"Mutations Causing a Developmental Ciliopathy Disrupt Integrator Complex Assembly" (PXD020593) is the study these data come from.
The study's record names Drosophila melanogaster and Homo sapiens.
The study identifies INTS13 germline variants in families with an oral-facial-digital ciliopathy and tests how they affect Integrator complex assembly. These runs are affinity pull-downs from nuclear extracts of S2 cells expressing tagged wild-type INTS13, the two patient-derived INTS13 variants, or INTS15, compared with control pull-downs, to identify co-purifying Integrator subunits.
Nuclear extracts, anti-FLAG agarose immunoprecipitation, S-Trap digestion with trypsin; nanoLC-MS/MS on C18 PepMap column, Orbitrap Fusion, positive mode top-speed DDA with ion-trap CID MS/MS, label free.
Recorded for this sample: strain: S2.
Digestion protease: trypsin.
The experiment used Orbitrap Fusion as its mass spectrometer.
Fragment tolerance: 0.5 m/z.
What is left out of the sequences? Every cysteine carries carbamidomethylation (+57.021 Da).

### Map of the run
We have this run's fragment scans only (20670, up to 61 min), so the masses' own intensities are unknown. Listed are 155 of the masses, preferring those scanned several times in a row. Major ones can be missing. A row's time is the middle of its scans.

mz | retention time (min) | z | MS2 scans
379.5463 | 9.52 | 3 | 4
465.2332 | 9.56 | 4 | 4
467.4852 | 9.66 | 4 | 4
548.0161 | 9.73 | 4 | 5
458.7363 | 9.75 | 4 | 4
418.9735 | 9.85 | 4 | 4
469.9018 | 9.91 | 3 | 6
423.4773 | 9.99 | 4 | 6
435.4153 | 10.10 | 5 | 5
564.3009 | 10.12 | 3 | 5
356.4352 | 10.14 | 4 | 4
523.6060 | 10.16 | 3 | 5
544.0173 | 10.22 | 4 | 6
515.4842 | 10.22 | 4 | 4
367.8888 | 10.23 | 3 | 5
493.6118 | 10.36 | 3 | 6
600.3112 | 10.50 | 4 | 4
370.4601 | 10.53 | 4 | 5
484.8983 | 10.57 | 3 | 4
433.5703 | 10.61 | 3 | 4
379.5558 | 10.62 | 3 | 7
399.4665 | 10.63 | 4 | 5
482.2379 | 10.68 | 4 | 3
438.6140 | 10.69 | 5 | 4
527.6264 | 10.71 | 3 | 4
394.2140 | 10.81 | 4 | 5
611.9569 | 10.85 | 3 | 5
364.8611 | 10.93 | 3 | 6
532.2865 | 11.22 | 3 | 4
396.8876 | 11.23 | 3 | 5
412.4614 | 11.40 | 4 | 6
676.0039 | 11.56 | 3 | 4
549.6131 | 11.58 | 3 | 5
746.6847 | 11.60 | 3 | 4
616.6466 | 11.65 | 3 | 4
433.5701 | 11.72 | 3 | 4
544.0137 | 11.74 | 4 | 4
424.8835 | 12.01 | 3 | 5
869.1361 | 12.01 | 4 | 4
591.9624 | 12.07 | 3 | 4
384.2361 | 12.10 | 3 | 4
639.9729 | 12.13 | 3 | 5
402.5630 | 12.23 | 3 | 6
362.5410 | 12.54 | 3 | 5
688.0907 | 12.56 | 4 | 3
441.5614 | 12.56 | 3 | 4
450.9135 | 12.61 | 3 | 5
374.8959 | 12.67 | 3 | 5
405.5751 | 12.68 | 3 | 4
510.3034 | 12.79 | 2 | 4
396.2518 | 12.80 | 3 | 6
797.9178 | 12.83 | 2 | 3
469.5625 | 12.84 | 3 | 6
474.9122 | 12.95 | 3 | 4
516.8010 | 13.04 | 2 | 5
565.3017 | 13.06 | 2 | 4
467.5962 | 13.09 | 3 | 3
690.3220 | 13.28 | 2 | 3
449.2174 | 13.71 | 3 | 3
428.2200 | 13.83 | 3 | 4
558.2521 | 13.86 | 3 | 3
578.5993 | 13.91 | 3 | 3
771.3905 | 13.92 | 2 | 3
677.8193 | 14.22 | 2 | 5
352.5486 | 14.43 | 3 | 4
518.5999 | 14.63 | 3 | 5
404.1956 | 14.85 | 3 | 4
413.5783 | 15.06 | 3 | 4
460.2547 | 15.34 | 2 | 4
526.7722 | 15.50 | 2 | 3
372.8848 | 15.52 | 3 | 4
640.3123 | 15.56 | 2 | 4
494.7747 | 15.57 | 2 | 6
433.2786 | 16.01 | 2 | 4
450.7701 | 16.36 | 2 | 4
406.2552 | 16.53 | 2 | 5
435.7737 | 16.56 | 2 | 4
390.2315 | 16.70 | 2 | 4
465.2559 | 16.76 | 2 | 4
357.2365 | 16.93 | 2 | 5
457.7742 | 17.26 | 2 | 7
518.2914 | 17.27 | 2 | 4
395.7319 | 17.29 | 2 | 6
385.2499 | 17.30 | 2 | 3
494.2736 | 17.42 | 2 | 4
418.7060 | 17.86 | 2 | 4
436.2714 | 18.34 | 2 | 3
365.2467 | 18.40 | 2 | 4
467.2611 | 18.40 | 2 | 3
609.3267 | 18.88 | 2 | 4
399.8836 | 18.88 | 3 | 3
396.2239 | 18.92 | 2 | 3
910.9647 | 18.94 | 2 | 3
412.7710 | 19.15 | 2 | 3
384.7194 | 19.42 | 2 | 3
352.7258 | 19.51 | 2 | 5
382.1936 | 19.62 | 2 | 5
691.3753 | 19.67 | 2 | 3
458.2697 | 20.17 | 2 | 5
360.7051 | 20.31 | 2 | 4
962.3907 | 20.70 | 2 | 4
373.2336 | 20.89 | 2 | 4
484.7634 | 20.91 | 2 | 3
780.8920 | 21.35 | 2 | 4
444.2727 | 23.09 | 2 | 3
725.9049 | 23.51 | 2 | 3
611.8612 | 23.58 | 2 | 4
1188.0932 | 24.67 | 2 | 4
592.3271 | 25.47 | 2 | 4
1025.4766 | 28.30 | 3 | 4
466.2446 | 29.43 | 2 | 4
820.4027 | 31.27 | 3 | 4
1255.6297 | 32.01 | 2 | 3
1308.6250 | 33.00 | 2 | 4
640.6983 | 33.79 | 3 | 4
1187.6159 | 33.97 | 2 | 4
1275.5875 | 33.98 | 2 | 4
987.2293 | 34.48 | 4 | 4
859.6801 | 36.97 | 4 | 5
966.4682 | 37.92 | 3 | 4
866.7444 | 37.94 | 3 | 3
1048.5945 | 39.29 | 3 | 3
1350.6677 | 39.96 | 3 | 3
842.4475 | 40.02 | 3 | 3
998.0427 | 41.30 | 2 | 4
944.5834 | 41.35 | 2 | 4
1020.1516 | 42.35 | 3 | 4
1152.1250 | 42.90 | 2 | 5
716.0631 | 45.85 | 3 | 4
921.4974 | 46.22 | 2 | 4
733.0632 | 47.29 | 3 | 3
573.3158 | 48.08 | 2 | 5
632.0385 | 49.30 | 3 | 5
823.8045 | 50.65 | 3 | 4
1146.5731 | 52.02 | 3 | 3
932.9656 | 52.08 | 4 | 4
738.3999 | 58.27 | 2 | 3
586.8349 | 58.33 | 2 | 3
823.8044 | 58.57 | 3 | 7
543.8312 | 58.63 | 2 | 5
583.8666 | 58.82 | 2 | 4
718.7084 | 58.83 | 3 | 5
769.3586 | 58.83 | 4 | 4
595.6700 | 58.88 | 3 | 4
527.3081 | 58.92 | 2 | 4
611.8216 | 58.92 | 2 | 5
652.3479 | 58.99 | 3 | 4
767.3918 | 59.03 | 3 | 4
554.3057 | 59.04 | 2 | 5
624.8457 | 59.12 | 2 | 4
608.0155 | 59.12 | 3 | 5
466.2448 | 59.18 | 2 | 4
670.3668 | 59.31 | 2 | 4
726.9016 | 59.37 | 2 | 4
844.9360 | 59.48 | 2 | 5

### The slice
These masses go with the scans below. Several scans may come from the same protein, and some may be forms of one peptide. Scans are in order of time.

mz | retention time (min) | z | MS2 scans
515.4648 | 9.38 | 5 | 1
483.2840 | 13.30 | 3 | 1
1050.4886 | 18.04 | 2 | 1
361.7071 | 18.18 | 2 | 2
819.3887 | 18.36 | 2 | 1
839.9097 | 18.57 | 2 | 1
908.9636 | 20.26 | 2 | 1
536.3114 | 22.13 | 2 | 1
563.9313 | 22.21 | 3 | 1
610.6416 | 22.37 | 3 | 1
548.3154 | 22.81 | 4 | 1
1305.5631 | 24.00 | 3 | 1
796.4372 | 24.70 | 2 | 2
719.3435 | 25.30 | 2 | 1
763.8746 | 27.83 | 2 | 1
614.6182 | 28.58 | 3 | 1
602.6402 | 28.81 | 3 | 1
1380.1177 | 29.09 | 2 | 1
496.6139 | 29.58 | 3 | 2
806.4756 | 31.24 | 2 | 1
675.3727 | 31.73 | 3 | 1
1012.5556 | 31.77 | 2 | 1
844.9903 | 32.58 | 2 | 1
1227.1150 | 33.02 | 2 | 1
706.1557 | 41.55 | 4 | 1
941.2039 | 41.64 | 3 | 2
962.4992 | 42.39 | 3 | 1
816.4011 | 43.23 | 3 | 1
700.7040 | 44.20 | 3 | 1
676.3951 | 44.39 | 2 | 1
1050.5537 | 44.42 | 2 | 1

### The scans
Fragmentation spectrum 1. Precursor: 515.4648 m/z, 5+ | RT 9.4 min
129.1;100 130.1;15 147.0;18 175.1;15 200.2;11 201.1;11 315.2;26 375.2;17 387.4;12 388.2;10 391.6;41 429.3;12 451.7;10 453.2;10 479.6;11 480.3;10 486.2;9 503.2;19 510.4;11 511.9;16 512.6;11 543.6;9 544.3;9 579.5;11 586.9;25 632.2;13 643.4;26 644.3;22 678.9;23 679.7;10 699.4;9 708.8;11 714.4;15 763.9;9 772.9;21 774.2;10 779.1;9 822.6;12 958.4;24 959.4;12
First choice: KSADKENGVVEEEAKPSTETKPAK with an M+1 precursor
Confidence: 90%
Could also be: none
Source protein: Recombination repair protein 1 (Rrp1, P27864)
Ions assigned: [(129.1, "y1-18"), (147.0, "y1"), (200.2, "y2-18"), (315.2, "y3"), (511.9, "precursor-18^5"), (544.3, "y5"), (579.5, "b11^2 or y11^2"), (699.4, "b13-18^2 or y13-18^2"), (708.8, "y13^2 or b13^2"), (772.9, "y14^2"), (822.6, "y15^2"), (958.4, "y9"), (959.4, "y9 iso1")]

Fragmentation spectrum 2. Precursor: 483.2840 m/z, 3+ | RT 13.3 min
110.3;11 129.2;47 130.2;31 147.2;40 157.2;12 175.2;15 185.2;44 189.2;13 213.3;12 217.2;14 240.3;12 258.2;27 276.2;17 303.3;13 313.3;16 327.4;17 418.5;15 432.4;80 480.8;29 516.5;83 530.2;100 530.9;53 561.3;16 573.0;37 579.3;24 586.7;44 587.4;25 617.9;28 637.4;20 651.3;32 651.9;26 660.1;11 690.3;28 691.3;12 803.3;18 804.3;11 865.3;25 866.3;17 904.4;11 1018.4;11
First choice: RRPNEPLPVIEK
Confidence: 99%
Could also be: none
Source protein: RE74901p (CG14220, Q8MS11)
Ions assigned: [(129.2, "a1"), (147.2, "y1"), (157.2, "b2^2"), (258.2, "y2-18"), (276.2, "y2"), (313.3, "b2"), (327.4, "b5^2"), (432.4, "b7^2"), (480.8, "b8^2"), (530.2, "b9^2"), (586.7, "b10^2"), (637.4, "y11-18^2"), (651.3, "b11^2")]

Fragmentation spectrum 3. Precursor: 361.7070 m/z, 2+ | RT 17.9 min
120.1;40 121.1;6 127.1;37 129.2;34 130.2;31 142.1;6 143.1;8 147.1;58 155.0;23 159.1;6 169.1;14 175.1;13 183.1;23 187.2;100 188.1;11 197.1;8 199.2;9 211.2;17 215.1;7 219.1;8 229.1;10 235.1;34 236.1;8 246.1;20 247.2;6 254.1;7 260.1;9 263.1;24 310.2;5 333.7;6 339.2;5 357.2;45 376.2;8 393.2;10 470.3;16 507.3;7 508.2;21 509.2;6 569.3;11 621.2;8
First choice: no reliable match

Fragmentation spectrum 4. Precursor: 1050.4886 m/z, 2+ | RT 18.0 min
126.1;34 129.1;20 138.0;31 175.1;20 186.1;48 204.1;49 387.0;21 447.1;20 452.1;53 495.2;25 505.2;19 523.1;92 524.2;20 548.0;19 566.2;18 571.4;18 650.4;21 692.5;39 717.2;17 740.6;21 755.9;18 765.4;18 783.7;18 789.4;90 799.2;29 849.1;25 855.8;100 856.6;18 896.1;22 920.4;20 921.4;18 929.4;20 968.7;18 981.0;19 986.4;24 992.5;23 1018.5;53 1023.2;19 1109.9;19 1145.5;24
First choice: ANEHAPPPPEMPSWQQQR
Confidence: 90%
Could also be: none
Source protein: SD08037p (CG5913, Q960C1)
Ions assigned: [(175.1, "y1"), (186.1, "b2"), (452.1, "b4"), (495.2, "a5"), (505.2, "b5-18"), (523.1, "b5"), (524.2, "b5 iso1"), (692.5, "y11^2"), (717.2, "b7"), (789.4, "y13^2"), (929.4, "y7")]

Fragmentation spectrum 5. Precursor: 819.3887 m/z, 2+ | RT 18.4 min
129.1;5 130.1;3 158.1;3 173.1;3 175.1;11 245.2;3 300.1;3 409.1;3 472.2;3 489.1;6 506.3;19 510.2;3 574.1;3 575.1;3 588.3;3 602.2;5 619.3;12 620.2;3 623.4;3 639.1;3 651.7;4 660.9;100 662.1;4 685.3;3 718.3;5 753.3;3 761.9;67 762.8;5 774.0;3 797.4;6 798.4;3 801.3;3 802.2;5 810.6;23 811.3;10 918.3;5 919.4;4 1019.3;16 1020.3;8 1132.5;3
First choice: DSDGNITCRPIFSR
Confidence: 99%
Could also be: none
Source protein: Eukaryotic translation initiation factor 2 subunit 3 (eIF2gamma, Q24208)
Ions assigned: [(158.1, "y1-17"), (175.1, "y1"), (300.1, "b3-18"), (409.1, "y3"), (472.2, "b5-17"), (489.1, "b5"), (574.1, "a6"), (602.2, "b6"), (619.3, "y5"), (620.2, "y5 iso1"), (660.9, "y11^2"), (685.3, "b7-18"), (718.3, "y12^2"), (761.9, "y13^2"), (810.6, "precursor-18^2"), (918.3, "y7-17"), (919.4, "y7-17 iso1"), (1019.3, "b9"), (1020.3, "b9 iso1"), (1132.5, "y9-17")]

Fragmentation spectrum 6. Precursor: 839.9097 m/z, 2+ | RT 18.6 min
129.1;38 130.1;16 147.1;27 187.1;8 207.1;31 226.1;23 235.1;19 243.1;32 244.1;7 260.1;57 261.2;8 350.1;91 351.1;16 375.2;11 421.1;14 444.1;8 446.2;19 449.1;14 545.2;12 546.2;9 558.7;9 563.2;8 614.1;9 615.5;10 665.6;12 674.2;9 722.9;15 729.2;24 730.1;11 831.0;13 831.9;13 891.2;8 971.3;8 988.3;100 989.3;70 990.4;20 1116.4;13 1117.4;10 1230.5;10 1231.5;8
First choice: SFDVNKPGCEVADLK
Confidence: 99%
Could also be: none
Source protein: Eukaryotic translation initiation factor 2 subunit 3 (eIF2gamma, Q24208)
Ions assigned: [(129.1, "y1-18"), (147.1, "y1"), (207.1, "a2"), (235.1, "b2"), (243.1, "y2-17"), (260.1, "y2"), (350.1, "b3"), (351.1, "b3 iso1"), (375.2, "y3"), (421.1, "a4"), (446.2, "y4"), (449.1, "b4"), (545.2, "b5-18 or y5"), (558.7, "y10^2 or b10-18^2"), (563.2, "b5"), (665.6, "y12^2"), (674.2, "b6-17 or y6"), (722.9, "y13^2"), (831.0, "precursor-18^2"), (891.2, "y8"), (971.3, "y9-17"), (988.3, "y9"), (989.3, "y9 iso1"), (1116.4, "y10 or b10-18"), (1230.5, "y11"), (1231.5, "y11 iso1")]

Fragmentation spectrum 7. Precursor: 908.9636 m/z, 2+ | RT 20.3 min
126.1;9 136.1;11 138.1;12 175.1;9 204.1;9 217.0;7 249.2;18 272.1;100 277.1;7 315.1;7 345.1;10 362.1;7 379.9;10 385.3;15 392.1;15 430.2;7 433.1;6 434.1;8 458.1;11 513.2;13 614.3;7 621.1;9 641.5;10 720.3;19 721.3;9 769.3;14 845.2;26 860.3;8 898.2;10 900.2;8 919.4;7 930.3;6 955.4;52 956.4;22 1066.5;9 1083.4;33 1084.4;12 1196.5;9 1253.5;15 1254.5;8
First choice: IYDTAGLQGEQQQLPR
Confidence: 99%
Could also be: none
Source protein: NF-kappa-B inhibitor-interacting Ras-like protein (kappaB-Ras, Q9V4L4)
Ions assigned: [(136.1, "Y immonium"), (175.1, "y1"), (249.2, "a2"), (272.1, "y2"), (277.1, "b2"), (385.3, "y3"), (392.1, "b3"), (513.2, "y4"), (621.1, "b6"), (641.5, "y5"), (769.3, "y6"), (845.2, "b8-17"), (898.2, "y7"), (900.2, "precursor-18^2"), (919.4, "b9"), (955.4, "y8"), (956.4, "y8 iso1"), (1066.5, "y9-17"), (1083.4, "y9"), (1084.4, "y9 iso1"), (1196.5, "y10"), (1253.5, "y11"), (1254.5, "y11 iso1")]

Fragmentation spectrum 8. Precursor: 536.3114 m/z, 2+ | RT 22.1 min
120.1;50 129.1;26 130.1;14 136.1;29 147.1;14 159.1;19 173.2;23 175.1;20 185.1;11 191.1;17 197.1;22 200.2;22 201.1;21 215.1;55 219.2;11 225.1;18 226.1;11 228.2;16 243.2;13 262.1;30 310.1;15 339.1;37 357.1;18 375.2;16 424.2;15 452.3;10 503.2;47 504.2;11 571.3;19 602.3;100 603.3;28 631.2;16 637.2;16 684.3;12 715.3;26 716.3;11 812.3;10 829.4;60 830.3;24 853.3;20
First choice: EINIVQLSR
Confidence: 99%
Could also be: none
Source protein: Mediator of RNA polymerase II transcription subunit 30 (MED30, Q9W0P3)
Ions assigned: [(175.1, "y1"), (215.1, "a2"), (225.1, "b2-18"), (243.2, "b2 or y4-18^2"), (262.1, "y2"), (339.1, "b3-18"), (357.1, "b3"), (375.2, "y3"), (452.3, "b4-18"), (503.2, "y4"), (504.2, "y4 iso1"), (602.3, "y5"), (603.3, "y5 iso1"), (715.3, "y6"), (716.3, "y6 iso1"), (829.4, "y7"), (830.3, "y7 iso1")]

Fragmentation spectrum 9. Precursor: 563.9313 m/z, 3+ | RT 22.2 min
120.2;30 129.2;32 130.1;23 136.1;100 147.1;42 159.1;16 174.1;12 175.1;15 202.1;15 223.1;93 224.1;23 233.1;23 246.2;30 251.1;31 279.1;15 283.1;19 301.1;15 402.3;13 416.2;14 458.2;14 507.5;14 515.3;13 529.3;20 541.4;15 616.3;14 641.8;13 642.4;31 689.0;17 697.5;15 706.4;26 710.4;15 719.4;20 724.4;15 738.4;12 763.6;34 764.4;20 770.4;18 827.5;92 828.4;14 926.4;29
First choice: YDECLDSYRDIIK
Confidence: 90%
Could also be: none
Source protein: Signal recognition particle subunit SRP72 (Srp72, Q5BHY9)
Ions assigned: [(129.2, "y1-18"), (136.1, "Y immonium"), (147.1, "y1"), (251.1, "a2"), (279.1, "b2"), (641.8, "y10^2"), (697.5, "y11-18^2"), (706.4, "y11^2"), (763.6, "b12-18^2 or y12^2")]

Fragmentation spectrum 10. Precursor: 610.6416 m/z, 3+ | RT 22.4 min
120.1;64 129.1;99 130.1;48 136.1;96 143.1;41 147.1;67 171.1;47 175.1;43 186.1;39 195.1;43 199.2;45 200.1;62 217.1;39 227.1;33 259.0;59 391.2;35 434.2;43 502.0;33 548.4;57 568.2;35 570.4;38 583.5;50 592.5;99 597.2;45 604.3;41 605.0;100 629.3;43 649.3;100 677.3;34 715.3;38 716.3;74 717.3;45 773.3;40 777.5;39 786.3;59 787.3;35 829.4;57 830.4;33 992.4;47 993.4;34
First choice: QM[+15.9949]EELGQLVHPEYLK
Confidence: 90%
Could also be: none
Source protein: RE74901p (CG14220, Q8MS11)
Ions assigned: [(129.1, "y1-18"), (136.1, "Y immonium"), (147.1, "y1"), (592.5, "y10^2"), (649.3, "y5"), (786.3, "y6"), (787.3, "y6 iso1")]

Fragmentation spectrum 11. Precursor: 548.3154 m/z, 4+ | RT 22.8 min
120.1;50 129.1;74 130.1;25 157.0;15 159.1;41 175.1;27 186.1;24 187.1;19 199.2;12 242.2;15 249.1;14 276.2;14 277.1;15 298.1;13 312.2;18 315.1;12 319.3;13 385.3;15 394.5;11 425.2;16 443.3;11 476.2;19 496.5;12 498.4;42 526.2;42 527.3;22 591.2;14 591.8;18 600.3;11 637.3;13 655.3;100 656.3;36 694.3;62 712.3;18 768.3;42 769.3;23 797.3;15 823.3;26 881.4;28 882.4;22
First choice: LKKPLTDAQWQLLETLHR
Confidence: 99%
Could also be: none
Source protein: SD08037p (CG5913, Q960C1)
Ions assigned: [(157.0, "y1-18 or y2^2"), (159.1, "W immonium"), (175.1, "y1"), (242.2, "b2"), (312.2, "y2"), (425.2, "y3"), (498.4, "b9^2"), (526.2, "y4"), (591.8, "b10^2"), (637.3, "y5-18"), (655.3, "y5"), (656.3, "y5 iso1"), (712.3, "b12^2"), (768.3, "y6"), (769.3, "y6 iso1"), (881.4, "y7")]

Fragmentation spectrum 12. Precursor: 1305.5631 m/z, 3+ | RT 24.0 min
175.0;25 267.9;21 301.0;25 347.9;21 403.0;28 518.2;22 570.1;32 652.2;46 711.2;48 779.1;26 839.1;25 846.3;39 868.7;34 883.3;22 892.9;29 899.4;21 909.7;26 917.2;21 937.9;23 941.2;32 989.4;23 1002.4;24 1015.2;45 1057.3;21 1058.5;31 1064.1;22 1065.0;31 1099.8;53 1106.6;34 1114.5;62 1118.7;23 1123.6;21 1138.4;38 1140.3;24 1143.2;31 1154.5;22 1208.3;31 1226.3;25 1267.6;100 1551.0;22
First choice: unknown

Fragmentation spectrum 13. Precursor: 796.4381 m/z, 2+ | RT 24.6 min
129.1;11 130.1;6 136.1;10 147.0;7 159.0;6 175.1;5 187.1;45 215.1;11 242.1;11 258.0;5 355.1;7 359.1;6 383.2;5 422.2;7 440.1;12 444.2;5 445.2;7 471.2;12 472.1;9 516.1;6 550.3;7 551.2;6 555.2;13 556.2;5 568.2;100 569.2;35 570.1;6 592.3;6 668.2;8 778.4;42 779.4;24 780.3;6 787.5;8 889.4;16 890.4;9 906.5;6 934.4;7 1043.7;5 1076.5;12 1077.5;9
First choice: TIDDAGLQPLPPNLK
Confidence: 99%
Could also be: none
Source protein: Signal recognition particle subunit SRP72 (Srp72, Q5BHY9)
Ions assigned: [(129.1, "y1-18"), (147.0, "y1"), (187.1, "a2"), (215.1, "b2"), (242.1, "y2-18"), (445.2, "b4"), (471.2, "y4"), (516.1, "b5"), (550.3, "y5-18"), (555.2, "b6-18"), (568.2, "y5"), (569.2, "y5 iso1"), (668.2, "b7-18"), (778.4, "y7"), (779.4, "y7 iso1"), (787.5, "precursor-18^2"), (889.4, "y8-17"), (890.4, "y8-17 iso1"), (906.5, "y8"), (1076.5, "y10"), (1077.5, "y10 iso1")]

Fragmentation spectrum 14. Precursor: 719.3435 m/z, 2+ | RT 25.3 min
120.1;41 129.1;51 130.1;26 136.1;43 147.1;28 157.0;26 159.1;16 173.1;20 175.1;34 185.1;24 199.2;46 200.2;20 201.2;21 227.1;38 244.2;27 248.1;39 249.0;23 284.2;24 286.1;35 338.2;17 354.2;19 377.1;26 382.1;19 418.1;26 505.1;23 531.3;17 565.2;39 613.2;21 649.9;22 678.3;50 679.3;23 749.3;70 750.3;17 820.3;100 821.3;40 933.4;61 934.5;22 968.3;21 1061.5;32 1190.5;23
First choice: SCEQLAALFNER
Confidence: 99%
Could also be: none
Source protein: Mediator of RNA polymerase II transcription subunit 25 (MED25, Q9VDR1)
Ions assigned: [(120.1, "F immonium"), (157.0, "y1-18"), (175.1, "y1"), (248.1, "b2"), (286.1, "y2-18"), (377.1, "b3"), (418.1, "y3"), (505.1, "b4"), (531.3, "y9^2"), (565.2, "y4"), (678.3, "y5"), (679.3, "y5 iso1"), (749.3, "y6"), (750.3, "y6 iso1"), (820.3, "y7"), (821.3, "y7 iso1"), (933.4, "y8"), (934.5, "y8 iso1"), (1061.5, "y9"), (1190.5, "y10")]

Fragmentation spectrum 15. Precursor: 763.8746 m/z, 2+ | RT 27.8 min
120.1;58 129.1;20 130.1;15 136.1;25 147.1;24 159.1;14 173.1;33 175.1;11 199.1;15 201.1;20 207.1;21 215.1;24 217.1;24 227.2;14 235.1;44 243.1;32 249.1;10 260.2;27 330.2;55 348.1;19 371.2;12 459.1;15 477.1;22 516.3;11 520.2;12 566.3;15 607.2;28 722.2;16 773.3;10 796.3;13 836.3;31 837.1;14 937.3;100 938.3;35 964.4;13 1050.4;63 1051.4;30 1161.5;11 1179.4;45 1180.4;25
First choice: FSIELTNDSMEIK
Confidence: 99%
Could also be: none
Source protein: RE74901p (CG14220, Q8MS11)
Ions assigned: [(129.1, "y1-18"), (147.1, "y1"), (207.1, "a2"), (217.1, "b2-18"), (235.1, "b2"), (243.1, "y2-17"), (260.2, "y2"), (330.2, "b3-18"), (348.1, "b3"), (371.2, "y3-18"), (459.1, "b4-18"), (477.1, "b4"), (520.2, "y4"), (607.2, "y5"), (722.2, "y6"), (836.3, "y7"), (837.1, "y7 iso1"), (937.3, "y8"), (938.3, "y8 iso1"), (1050.4, "y9"), (1051.4, "y9 iso1"), (1161.5, "y10-18"), (1179.4, "y10"), (1180.4, "y10 iso1")]

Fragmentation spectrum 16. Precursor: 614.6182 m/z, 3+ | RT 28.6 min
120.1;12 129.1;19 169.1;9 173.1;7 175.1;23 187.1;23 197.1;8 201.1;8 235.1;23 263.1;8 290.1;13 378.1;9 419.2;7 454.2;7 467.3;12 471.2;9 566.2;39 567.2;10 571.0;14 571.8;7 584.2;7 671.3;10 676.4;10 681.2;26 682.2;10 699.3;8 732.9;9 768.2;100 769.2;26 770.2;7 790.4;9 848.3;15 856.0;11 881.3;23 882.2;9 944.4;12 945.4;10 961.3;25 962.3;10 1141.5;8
First choice: MMDLKDNLISDFEDR
Confidence: 99%
Could also be: none
Source protein: RE74901p (CG14220, Q8MS11)
Ions assigned: [(120.1, "F immonium"), (175.1, "y1"), (235.1, "a2"), (263.1, "b2"), (290.1, "y2"), (378.1, "b3"), (419.2, "y3"), (566.2, "y4"), (567.2, "y4 iso1"), (571.0, "y14^3"), (676.4, "y11^2"), (681.2, "y5"), (682.2, "y5 iso1"), (732.9, "y12^2"), (768.2, "y6"), (769.2, "y6 iso1"), (790.4, "y13^2"), (848.3, "b7"), (856.0, "y14^2"), (881.3, "y7"), (882.2, "y7 iso1"), (944.4, "b8-17"), (961.3, "b8"), (962.3, "b8 iso1")]

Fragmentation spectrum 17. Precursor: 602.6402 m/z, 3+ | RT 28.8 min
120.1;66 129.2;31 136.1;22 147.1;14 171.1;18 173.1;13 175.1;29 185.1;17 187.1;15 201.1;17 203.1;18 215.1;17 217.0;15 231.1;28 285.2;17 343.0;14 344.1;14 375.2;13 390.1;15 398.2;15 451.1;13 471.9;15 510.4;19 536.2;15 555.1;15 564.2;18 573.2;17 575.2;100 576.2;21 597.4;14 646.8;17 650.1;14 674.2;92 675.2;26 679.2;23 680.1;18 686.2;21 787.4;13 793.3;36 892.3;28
First choice: TELTGALMDSIVGQSQR
Confidence: 99%
Could also be: none
Source protein: G2/mitotic-specific cyclin-B (CycB, P20439)
Ions assigned: [(175.1, "y1"), (203.1, "a2"), (231.1, "b2"), (285.2, "y2-18"), (344.1, "b3"), (390.1, "y3"), (510.4, "b10^2"), (555.1, "b6-18"), (573.2, "b6"), (575.2, "y5"), (576.2, "y5 iso1"), (674.2, "y6"), (675.2, "y6 iso1"), (686.2, "b7"), (787.4, "y7")]

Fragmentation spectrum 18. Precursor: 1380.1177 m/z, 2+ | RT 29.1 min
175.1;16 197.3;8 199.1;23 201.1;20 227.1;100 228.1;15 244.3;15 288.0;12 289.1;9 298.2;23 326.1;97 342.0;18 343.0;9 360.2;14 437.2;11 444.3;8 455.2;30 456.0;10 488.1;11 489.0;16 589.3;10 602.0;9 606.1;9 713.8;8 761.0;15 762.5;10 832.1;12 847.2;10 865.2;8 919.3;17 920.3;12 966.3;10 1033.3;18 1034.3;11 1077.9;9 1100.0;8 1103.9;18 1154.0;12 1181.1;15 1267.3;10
First choice: EVPEVPEDTYEQYFNSACIQANR
Confidence: 98%
Could also be: none
Source protein: Signal recognition particle subunit SRP72 (Srp72, Q5BHY9)
Ions assigned: [(175.1, "y1"), (201.1, "a2"), (298.2, "a3"), (326.1, "b3"), (342.0, "y3-18"), (360.2, "y3"), (437.2, "b4-18"), (455.2, "b4"), (456.0, "b4 iso1"), (488.1, "y4"), (761.0, "y6"), (832.1, "y7"), (919.3, "y8"), (920.3, "y8 iso1"), (1033.3, "y9"), (1034.3, "y9 iso1")]

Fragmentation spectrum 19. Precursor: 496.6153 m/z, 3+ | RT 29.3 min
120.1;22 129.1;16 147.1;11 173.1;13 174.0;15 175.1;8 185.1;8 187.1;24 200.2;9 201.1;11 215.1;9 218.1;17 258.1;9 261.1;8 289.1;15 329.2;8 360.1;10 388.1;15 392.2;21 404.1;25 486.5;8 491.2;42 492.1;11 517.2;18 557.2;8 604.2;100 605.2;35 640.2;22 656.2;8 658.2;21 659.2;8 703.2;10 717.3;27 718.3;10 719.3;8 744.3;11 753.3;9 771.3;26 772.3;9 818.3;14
First choice: KDAIETLLSLGEAK
Confidence: 99%
Could also be: none
Source protein: Signal recognition particle subunit SRP72 (Srp72, Q5BHY9)
Ions assigned: [(129.1, "y1-18"), (147.1, "y1"), (174.0, "y3^2"), (218.1, "y2"), (329.2, "y3-18"), (404.1, "y4"), (486.5, "b9^2"), (517.2, "y5"), (557.2, "b5"), (604.2, "y6"), (605.2, "y6 iso1"), (640.2, "b6-18"), (658.2, "b6"), (659.2, "b6 iso1"), (717.3, "y7"), (718.3, "y7 iso1"), (753.3, "b7-18"), (771.3, "b7"), (772.3, "b7 iso1")]

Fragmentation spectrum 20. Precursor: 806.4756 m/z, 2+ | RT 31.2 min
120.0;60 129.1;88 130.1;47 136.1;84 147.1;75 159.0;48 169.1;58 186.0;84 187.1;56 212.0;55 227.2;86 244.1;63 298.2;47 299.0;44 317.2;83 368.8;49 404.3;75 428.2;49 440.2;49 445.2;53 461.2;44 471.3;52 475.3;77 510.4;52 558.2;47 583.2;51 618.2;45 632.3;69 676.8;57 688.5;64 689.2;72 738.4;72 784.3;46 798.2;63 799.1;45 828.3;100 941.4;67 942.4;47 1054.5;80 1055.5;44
First choice: SRQEVLDLLLQGLK
Confidence: 99%
Could also be: none
Source protein: glutamine--fructose-6-phosphate transaminase (isomerizing) (Gfat2, Q9VAW3)
Ions assigned: [(147.1, "y1"), (244.1, "b2"), (317.2, "y3"), (445.2, "y4"), (558.2, "y5"), (583.2, "b5-17"), (784.3, "y7"), (828.3, "b7"), (941.4, "b8"), (942.4, "b8 iso1"), (1054.5, "b9"), (1055.5, "b9 iso1")]

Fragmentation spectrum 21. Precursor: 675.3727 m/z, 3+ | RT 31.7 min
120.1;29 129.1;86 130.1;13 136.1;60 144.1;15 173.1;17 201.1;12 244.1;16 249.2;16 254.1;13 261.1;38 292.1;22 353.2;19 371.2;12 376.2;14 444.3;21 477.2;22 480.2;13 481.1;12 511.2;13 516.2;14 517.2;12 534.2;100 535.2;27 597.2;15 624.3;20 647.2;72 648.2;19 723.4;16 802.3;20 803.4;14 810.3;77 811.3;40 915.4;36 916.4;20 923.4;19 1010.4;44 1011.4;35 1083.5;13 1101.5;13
First choice: YKPGVVSALVSLYLGTDNK
Confidence: 99%
Could also be: none
Source protein: Signal recognition particle subunit SRP72 (Srp72, Q5BHY9)
Ions assigned: [(129.1, "y1-18"), (136.1, "Y immonium"), (244.1, "y2-17"), (261.1, "y2"), (292.1, "b2"), (371.2, "b3-18"), (376.2, "y3"), (477.2, "y4"), (516.2, "y5-18"), (534.2, "y5"), (535.2, "y5 iso1"), (647.2, "y6"), (648.2, "y6 iso1"), (802.3, "b8"), (810.3, "y7"), (811.3, "y7 iso1"), (915.4, "b9"), (916.4, "b9 iso1"), (923.4, "y8"), (1010.4, "y9"), (1011.4, "y9 iso1"), (1083.5, "b11-18"), (1101.5, "b11")]

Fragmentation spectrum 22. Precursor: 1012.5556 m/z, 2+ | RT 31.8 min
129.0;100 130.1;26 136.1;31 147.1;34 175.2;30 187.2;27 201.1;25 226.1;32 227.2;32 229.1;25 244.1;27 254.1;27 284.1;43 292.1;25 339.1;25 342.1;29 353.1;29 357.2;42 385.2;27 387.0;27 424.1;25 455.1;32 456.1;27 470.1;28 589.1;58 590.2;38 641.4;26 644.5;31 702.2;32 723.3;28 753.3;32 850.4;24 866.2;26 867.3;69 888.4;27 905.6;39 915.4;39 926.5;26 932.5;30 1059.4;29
First choice: YKPGVVSALVSLYLGTDNK
Confidence: 60%
Could also be: none
Source protein: Signal recognition particle subunit SRP72 (Srp72, Q5BHY9), if the peptide is right
Ions assigned: [(129.0, "y1-18"), (147.1, "y1"), (244.1, "y2-17"), (292.1, "b2"), (644.5, "b6"), (867.3, "y17^2"), (915.4, "b9")]

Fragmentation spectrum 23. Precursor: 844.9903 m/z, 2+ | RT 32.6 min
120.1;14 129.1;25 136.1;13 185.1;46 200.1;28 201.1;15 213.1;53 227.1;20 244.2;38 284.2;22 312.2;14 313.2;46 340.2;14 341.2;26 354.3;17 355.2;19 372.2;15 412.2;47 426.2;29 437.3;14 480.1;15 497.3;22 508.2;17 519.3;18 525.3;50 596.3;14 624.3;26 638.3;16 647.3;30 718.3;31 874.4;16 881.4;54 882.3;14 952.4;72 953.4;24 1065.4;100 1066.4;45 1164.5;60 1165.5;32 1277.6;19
First choice: VLAQLVIAYAQFQPK
Confidence: 99%
Could also be: none
Source protein: Signal recognition particle subunit SRP72 (Srp72, Q5BHY9)
Ions assigned: [(120.1, "F immonium"), (129.1, "y1-18"), (136.1, "Y immonium"), (185.1, "a2"), (213.1, "b2"), (227.1, "y2-17"), (244.2, "y2"), (284.2, "b3"), (354.3, "y3-18"), (355.2, "y3-17"), (372.2, "y3"), (412.2, "b4"), (497.3, "a5"), (508.2, "b5-17"), (519.3, "y4"), (525.3, "b5"), (596.3, "a6"), (624.3, "b6"), (647.3, "y5"), (718.3, "y6"), (881.4, "y7"), (882.3, "y7 iso1"), (952.4, "y8"), (953.4, "y8 iso1"), (1065.4, "y9"), (1066.4, "y9 iso1"), (1164.5, "y10"), (1165.5, "y10 iso1"), (1277.6, "y11")]

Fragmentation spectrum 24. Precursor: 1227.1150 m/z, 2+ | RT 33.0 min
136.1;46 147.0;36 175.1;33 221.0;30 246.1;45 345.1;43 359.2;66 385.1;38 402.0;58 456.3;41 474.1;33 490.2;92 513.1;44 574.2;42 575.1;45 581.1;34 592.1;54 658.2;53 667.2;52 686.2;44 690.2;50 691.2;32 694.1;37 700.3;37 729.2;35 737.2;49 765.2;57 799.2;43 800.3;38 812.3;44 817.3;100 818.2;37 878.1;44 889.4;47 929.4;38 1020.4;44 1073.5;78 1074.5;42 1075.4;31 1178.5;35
First choice: GYDSTGIAIDALNSGEAQSIMLVK
Confidence: 99%
Could also be: none
Source protein: glutamine--fructose-6-phosphate transaminase (isomerizing) (Gfat2, Q9VAW3)
Ions assigned: [(136.1, "Y immonium"), (147.0, "y1"), (221.0, "b2"), (246.1, "y2"), (359.2, "y3"), (490.2, "y4"), (581.1, "b6"), (690.2, "y6"), (694.1, "b7"), (765.2, "b8"), (889.4, "y8")]

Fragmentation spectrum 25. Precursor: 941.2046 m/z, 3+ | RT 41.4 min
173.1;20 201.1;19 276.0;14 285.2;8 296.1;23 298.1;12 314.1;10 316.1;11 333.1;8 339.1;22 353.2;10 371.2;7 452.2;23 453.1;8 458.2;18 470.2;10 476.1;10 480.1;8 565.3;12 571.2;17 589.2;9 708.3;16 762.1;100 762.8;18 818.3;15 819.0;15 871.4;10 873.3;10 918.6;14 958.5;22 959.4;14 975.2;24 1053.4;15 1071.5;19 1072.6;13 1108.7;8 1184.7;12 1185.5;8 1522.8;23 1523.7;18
First choice: TVDCLQGVLTVIPLQLLSYHIAVLR
Confidence: 99%
Could also be: none
Source protein: glutamine--fructose-6-phosphate transaminase (isomerizing) (Gfat2, Q9VAW3)
Ions assigned: [(173.1, "a2"), (201.1, "b2"), (298.1, "b3-18"), (316.1, "b3"), (458.2, "y4"), (476.1, "b4"), (480.1, "y8^2"), (571.2, "y5"), (589.2, "b5"), (708.3, "y6"), (762.1, "y13^2"), (818.3, "y14^2"), (871.4, "y7"), (873.3, "b8"), (918.6, "y16^2"), (958.5, "y8"), (959.4, "y8 iso1"), (975.2, "y17^2"), (1053.4, "y19^2"), (1071.5, "y9"), (1072.6, "y9 iso1"), (1184.7, "y10"), (1185.5, "y10 iso1"), (1522.8, "y13"), (1523.7, "y13 iso1")]

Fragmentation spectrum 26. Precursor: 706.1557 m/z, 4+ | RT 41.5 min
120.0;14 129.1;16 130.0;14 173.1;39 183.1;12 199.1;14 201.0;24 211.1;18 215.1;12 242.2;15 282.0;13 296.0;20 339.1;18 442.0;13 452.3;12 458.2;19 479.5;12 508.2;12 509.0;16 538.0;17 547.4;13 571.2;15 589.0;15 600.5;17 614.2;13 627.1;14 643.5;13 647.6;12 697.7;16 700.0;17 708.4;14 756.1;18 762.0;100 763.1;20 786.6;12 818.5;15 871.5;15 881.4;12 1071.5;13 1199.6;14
Same neutral mass as scan 25, in a different charge state and at about the same time. Shared peaks include scan 25's b5, y4, y5, y6, y7, y9, y13^2 and y14^2.
First choice: TVDCLQGVLTVIPLQLLSYHIAVLR
Confidence: 90%
Could also be: none
Source protein: glutamine--fructose-6-phosphate transaminase (isomerizing) (Gfat2, Q9VAW3)
Ions assigned: [(173.1, "a2"), (183.1, "b2-18"), (201.0, "b2"), (458.2, "y4"), (571.2, "y5"), (589.0, "b5"), (708.4, "y6"), (756.1, "b7-18"), (762.0, "y13^2"), (818.5, "y14^2"), (871.5, "y7"), (1071.5, "y9")]

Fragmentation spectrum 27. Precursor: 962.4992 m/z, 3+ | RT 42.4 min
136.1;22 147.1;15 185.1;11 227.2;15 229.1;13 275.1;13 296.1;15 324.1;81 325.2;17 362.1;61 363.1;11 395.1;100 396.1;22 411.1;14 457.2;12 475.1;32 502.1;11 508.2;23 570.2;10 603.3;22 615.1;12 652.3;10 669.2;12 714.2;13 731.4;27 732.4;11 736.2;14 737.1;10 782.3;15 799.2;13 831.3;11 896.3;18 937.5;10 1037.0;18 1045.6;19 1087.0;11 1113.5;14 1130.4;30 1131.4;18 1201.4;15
First choice: [-17.0265]-QVIALNNCLLALYTNAGDQVQQLSQK
Confidence: 99%
Could also be: none
Source protein: Signal recognition particle subunit SRP72 (Srp72, Q5BHY9)
Ions assigned: [(136.1, "Y immonium"), (147.1, "y1"), (275.1, "y2"), (296.1, "a3"), (324.1, "b3"), (362.1, "y3"), (363.1, "y3 iso1"), (395.1, "b4"), (396.1, "b4 iso1"), (457.2, "y4-18"), (475.1, "y4"), (508.2, "b5"), (603.3, "y5"), (714.2, "y6-17"), (731.4, "y6"), (732.4, "y6 iso1"), (736.2, "b7"), (896.3, "b8"), (1113.5, "y10-17"), (1130.4, "y10"), (1131.4, "y10 iso1"), (1201.4, "y11")]

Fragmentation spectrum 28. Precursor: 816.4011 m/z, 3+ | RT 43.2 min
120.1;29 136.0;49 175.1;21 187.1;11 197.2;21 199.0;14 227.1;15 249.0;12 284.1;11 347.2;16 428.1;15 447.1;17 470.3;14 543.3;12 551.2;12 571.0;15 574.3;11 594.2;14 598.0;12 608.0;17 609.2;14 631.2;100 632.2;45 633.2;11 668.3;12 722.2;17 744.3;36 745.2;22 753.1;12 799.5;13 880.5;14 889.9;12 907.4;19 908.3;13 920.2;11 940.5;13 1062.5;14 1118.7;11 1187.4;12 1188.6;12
First choice: [-17.0265]-QTLPEGIEHEFFEYLGNLTAR
Confidence: 90%
Could also be: none
Source protein: Nicotinate phosphoribosyltransferase (Naprt, Q9VQX4)
Ions assigned: [(120.1, "F immonium"), (136.0, "Y immonium"), (175.1, "y1"), (347.2, "y3"), (574.3, "y5"), (631.2, "y6"), (632.2, "y6 iso1"), (722.2, "b7"), (744.3, "y7"), (745.2, "y7 iso1"), (907.4, "y8"), (908.3, "y8 iso1"), (920.2, "y15^2")]

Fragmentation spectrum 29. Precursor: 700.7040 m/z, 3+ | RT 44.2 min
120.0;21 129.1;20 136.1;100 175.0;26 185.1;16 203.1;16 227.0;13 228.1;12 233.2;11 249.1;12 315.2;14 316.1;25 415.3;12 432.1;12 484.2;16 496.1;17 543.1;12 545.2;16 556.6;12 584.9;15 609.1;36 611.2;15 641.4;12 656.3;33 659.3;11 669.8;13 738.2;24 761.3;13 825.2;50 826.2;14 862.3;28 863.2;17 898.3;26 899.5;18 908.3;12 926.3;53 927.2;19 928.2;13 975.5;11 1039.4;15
First choice: MALVQLLEYLTSELM[+15.9949]TTK
Confidence: 99%
Could also be: none
Source protein: SD08037p (CG5913, Q960C1)
Ions assigned: [(136.1, "Y immonium"), (175.0, "a2 or y3^2"), (185.1, "b2-18"), (203.1, "b2"), (316.1, "b3"), (496.1, "y4"), (543.1, "b5"), (609.1, "y5"), (656.3, "b6"), (738.2, "y6"), (825.2, "y7"), (826.2, "y7 iso1"), (898.3, "b8"), (899.5, "b8 iso1"), (908.3, "y8-18"), (926.3, "y8"), (927.2, "y8 iso1"), (1039.4, "y9")]

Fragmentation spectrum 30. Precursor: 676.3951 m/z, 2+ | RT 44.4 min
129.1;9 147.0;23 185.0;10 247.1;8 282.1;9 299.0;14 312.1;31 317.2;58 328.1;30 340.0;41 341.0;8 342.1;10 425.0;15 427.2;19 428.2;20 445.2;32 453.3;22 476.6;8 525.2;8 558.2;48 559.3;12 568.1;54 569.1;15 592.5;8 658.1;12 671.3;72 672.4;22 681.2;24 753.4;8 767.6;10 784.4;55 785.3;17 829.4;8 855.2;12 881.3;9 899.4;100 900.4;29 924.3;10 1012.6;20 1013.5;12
Compared with scan 20, the neutral mass is about 260.16 Da lighter. Shared peaks include that scan's y1, y3, y4, y5 and y7. Shifted by that mass: that scan's b7 to 568.1 (b5 here), b8 to 681.2 (b6 here).
First choice: [-17.0265]-QEVLDLLLQGLK
Confidence: 99%
Could also be: none
Source protein: glutamine--fructose-6-phosphate transaminase (isomerizing) (Gfat2, Q9VAW3)
Ions assigned: [(147.0, "y1"), (299.0, "y3-18"), (312.1, "a3"), (317.2, "y3"), (340.0, "b3"), (427.2, "y4-18"), (428.2, "y4-17"), (445.2, "y4"), (558.2, "y5"), (559.3, "y5 iso1"), (568.1, "b5"), (569.1, "b5 iso1"), (671.3, "y6"), (672.4, "y6 iso1"), (681.2, "b6"), (784.4, "y7"), (785.3, "y7 iso1"), (881.3, "y8-18"), (899.4, "y8"), (900.4, "y8 iso1"), (1012.6, "y9"), (1013.5, "y9 iso1")]

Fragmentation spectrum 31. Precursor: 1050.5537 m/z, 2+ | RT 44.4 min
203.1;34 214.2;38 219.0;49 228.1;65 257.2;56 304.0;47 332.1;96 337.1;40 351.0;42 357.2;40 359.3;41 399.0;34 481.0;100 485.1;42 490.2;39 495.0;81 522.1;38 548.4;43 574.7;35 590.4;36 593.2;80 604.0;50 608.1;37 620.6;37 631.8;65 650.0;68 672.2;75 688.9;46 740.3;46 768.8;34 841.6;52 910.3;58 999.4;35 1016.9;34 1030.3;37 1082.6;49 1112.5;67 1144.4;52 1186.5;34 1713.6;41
First choice: M[+15.9949]ALVQLLEYLTSELMTTK
Confidence: 90%
Could also be: none
Source protein: SD08037p (CG5913, Q960C1)
Ions assigned: [(219.0, "b2"), (304.0, "a3"), (332.1, "b3"), (593.2, "y5"), (672.2, "b6"), (910.3, "y8"), (1186.5, "y10")]

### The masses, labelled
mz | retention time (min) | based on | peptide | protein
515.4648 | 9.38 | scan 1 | KSADKENGVVEEEAKPSTETKPAK with an M+1 precursor | Rrp1
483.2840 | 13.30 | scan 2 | RRPNEPLPVIEK | RE74901p (Q8MS11)
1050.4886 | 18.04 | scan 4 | ANEHAPPPPEMPSWQQQR | SD08037p (Q960C1)
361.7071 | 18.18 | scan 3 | unknown | -
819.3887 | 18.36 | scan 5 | DSDGNITCRPIFSR | eIF2gamma
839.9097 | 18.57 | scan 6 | SFDVNKPGCEVADLK | eIF2gamma
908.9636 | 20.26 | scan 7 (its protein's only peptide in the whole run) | IYDTAGLQGEQQQLPR | kappaB-Ras (rests on one peptide)
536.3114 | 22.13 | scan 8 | EINIVQLSR | MED30
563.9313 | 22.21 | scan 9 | YDECLDSYRDIIK | Srp72
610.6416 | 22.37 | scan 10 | QM[+15.9949]EELGQLVHPEYLK | RE74901p (Q8MS11)
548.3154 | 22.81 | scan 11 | LKKPLTDAQWQLLETLHR | SD08037p (Q960C1)
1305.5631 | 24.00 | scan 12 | unknown | -
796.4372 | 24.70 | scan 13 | TIDDAGLQPLPPNLK | Srp72
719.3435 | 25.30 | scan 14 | SCEQLAALFNER | MED25
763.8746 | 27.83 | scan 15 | FSIELTNDSMEIK | RE74901p (Q8MS11)
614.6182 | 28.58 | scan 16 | MMDLKDNLISDFEDR | RE74901p (Q8MS11)
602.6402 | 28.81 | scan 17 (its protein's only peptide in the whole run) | TELTGALMDSIVGQSQR | CycB (rests on one peptide)
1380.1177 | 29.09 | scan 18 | EVPEVPEDTYEQYFNSACIQANR | Srp72
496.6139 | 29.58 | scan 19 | KDAIETLLSLGEAK | Srp72
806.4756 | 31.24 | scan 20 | SRQEVLDLLLQGLK | Gfat2
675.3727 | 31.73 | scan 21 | YKPGVVSALVSLYLGTDNK | Srp72
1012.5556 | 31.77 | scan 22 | YKPGVVSALVSLYLGTDNK (uncertain) | Srp72, if the peptide is right
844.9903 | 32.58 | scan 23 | VLAQLVIAYAQFQPK | Srp72
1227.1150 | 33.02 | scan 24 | GYDSTGIAIDALNSGEAQSIMLVK | Gfat2
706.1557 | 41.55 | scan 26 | TVDCLQGVLTVIPLQLLSYHIAVLR | Gfat2
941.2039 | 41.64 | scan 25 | TVDCLQGVLTVIPLQLLSYHIAVLR | Gfat2
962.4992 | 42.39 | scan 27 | [-17.0265]-QVIALNNCLLALYTNAGDQVQQLSQK | Srp72
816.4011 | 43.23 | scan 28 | [-17.0265]-QTLPEGIEHEFFEYLGNLTAR | Naprt
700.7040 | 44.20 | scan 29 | MALVQLLEYLTSELM[+15.9949]TTK | SD08037p (Q960C1)
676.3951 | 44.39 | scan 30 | [-17.0265]-QEVLDLLLQGLK | Gfat2
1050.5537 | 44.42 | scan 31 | M[+15.9949]ALVQLLEYLTSELMTTK | SD08037p (Q960C1)

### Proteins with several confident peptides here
- Scans 2, 10, 15 and 16: 4 peptides of RE74901p (CG14220, Q8MS11). These scans cover residues 75-89, 135-149, 158-170 and 179-190 of its 327 residues.
- Scans 4, 11, 29 and 31: 3 peptides of SD08037p (CG5913, Q960C1). These scans cover residues 102-119, 192-209 and 313-330 of its 455 residues.
- Scans 5 and 6: 2 peptides of Eukaryotic translation initiation factor 2 subunit 3 (eIF2gamma, Q24208). These scans cover residues 260-274 and 303-316 of its 475 residues.
- Scans 9, 13, 18, 19, 21, 23 and 27: 7 peptides of Signal recognition particle subunit SRP72 (Srp72, Q5BHY9). These scans cover residues 97-111, 124-136, 164-186, 297-322, 384-416 and 477-491 of its 650 residues. Scan 22 may belong here too.
- Scans 20, 24, 25, 26 and 30: 4 peptides of glutamine--fructose-6-phosphate transaminase (isomerizing) (Gfat2, Q9VAW3). These scans cover residues 15-28, 34-57 and 642-666 of its 683 residues.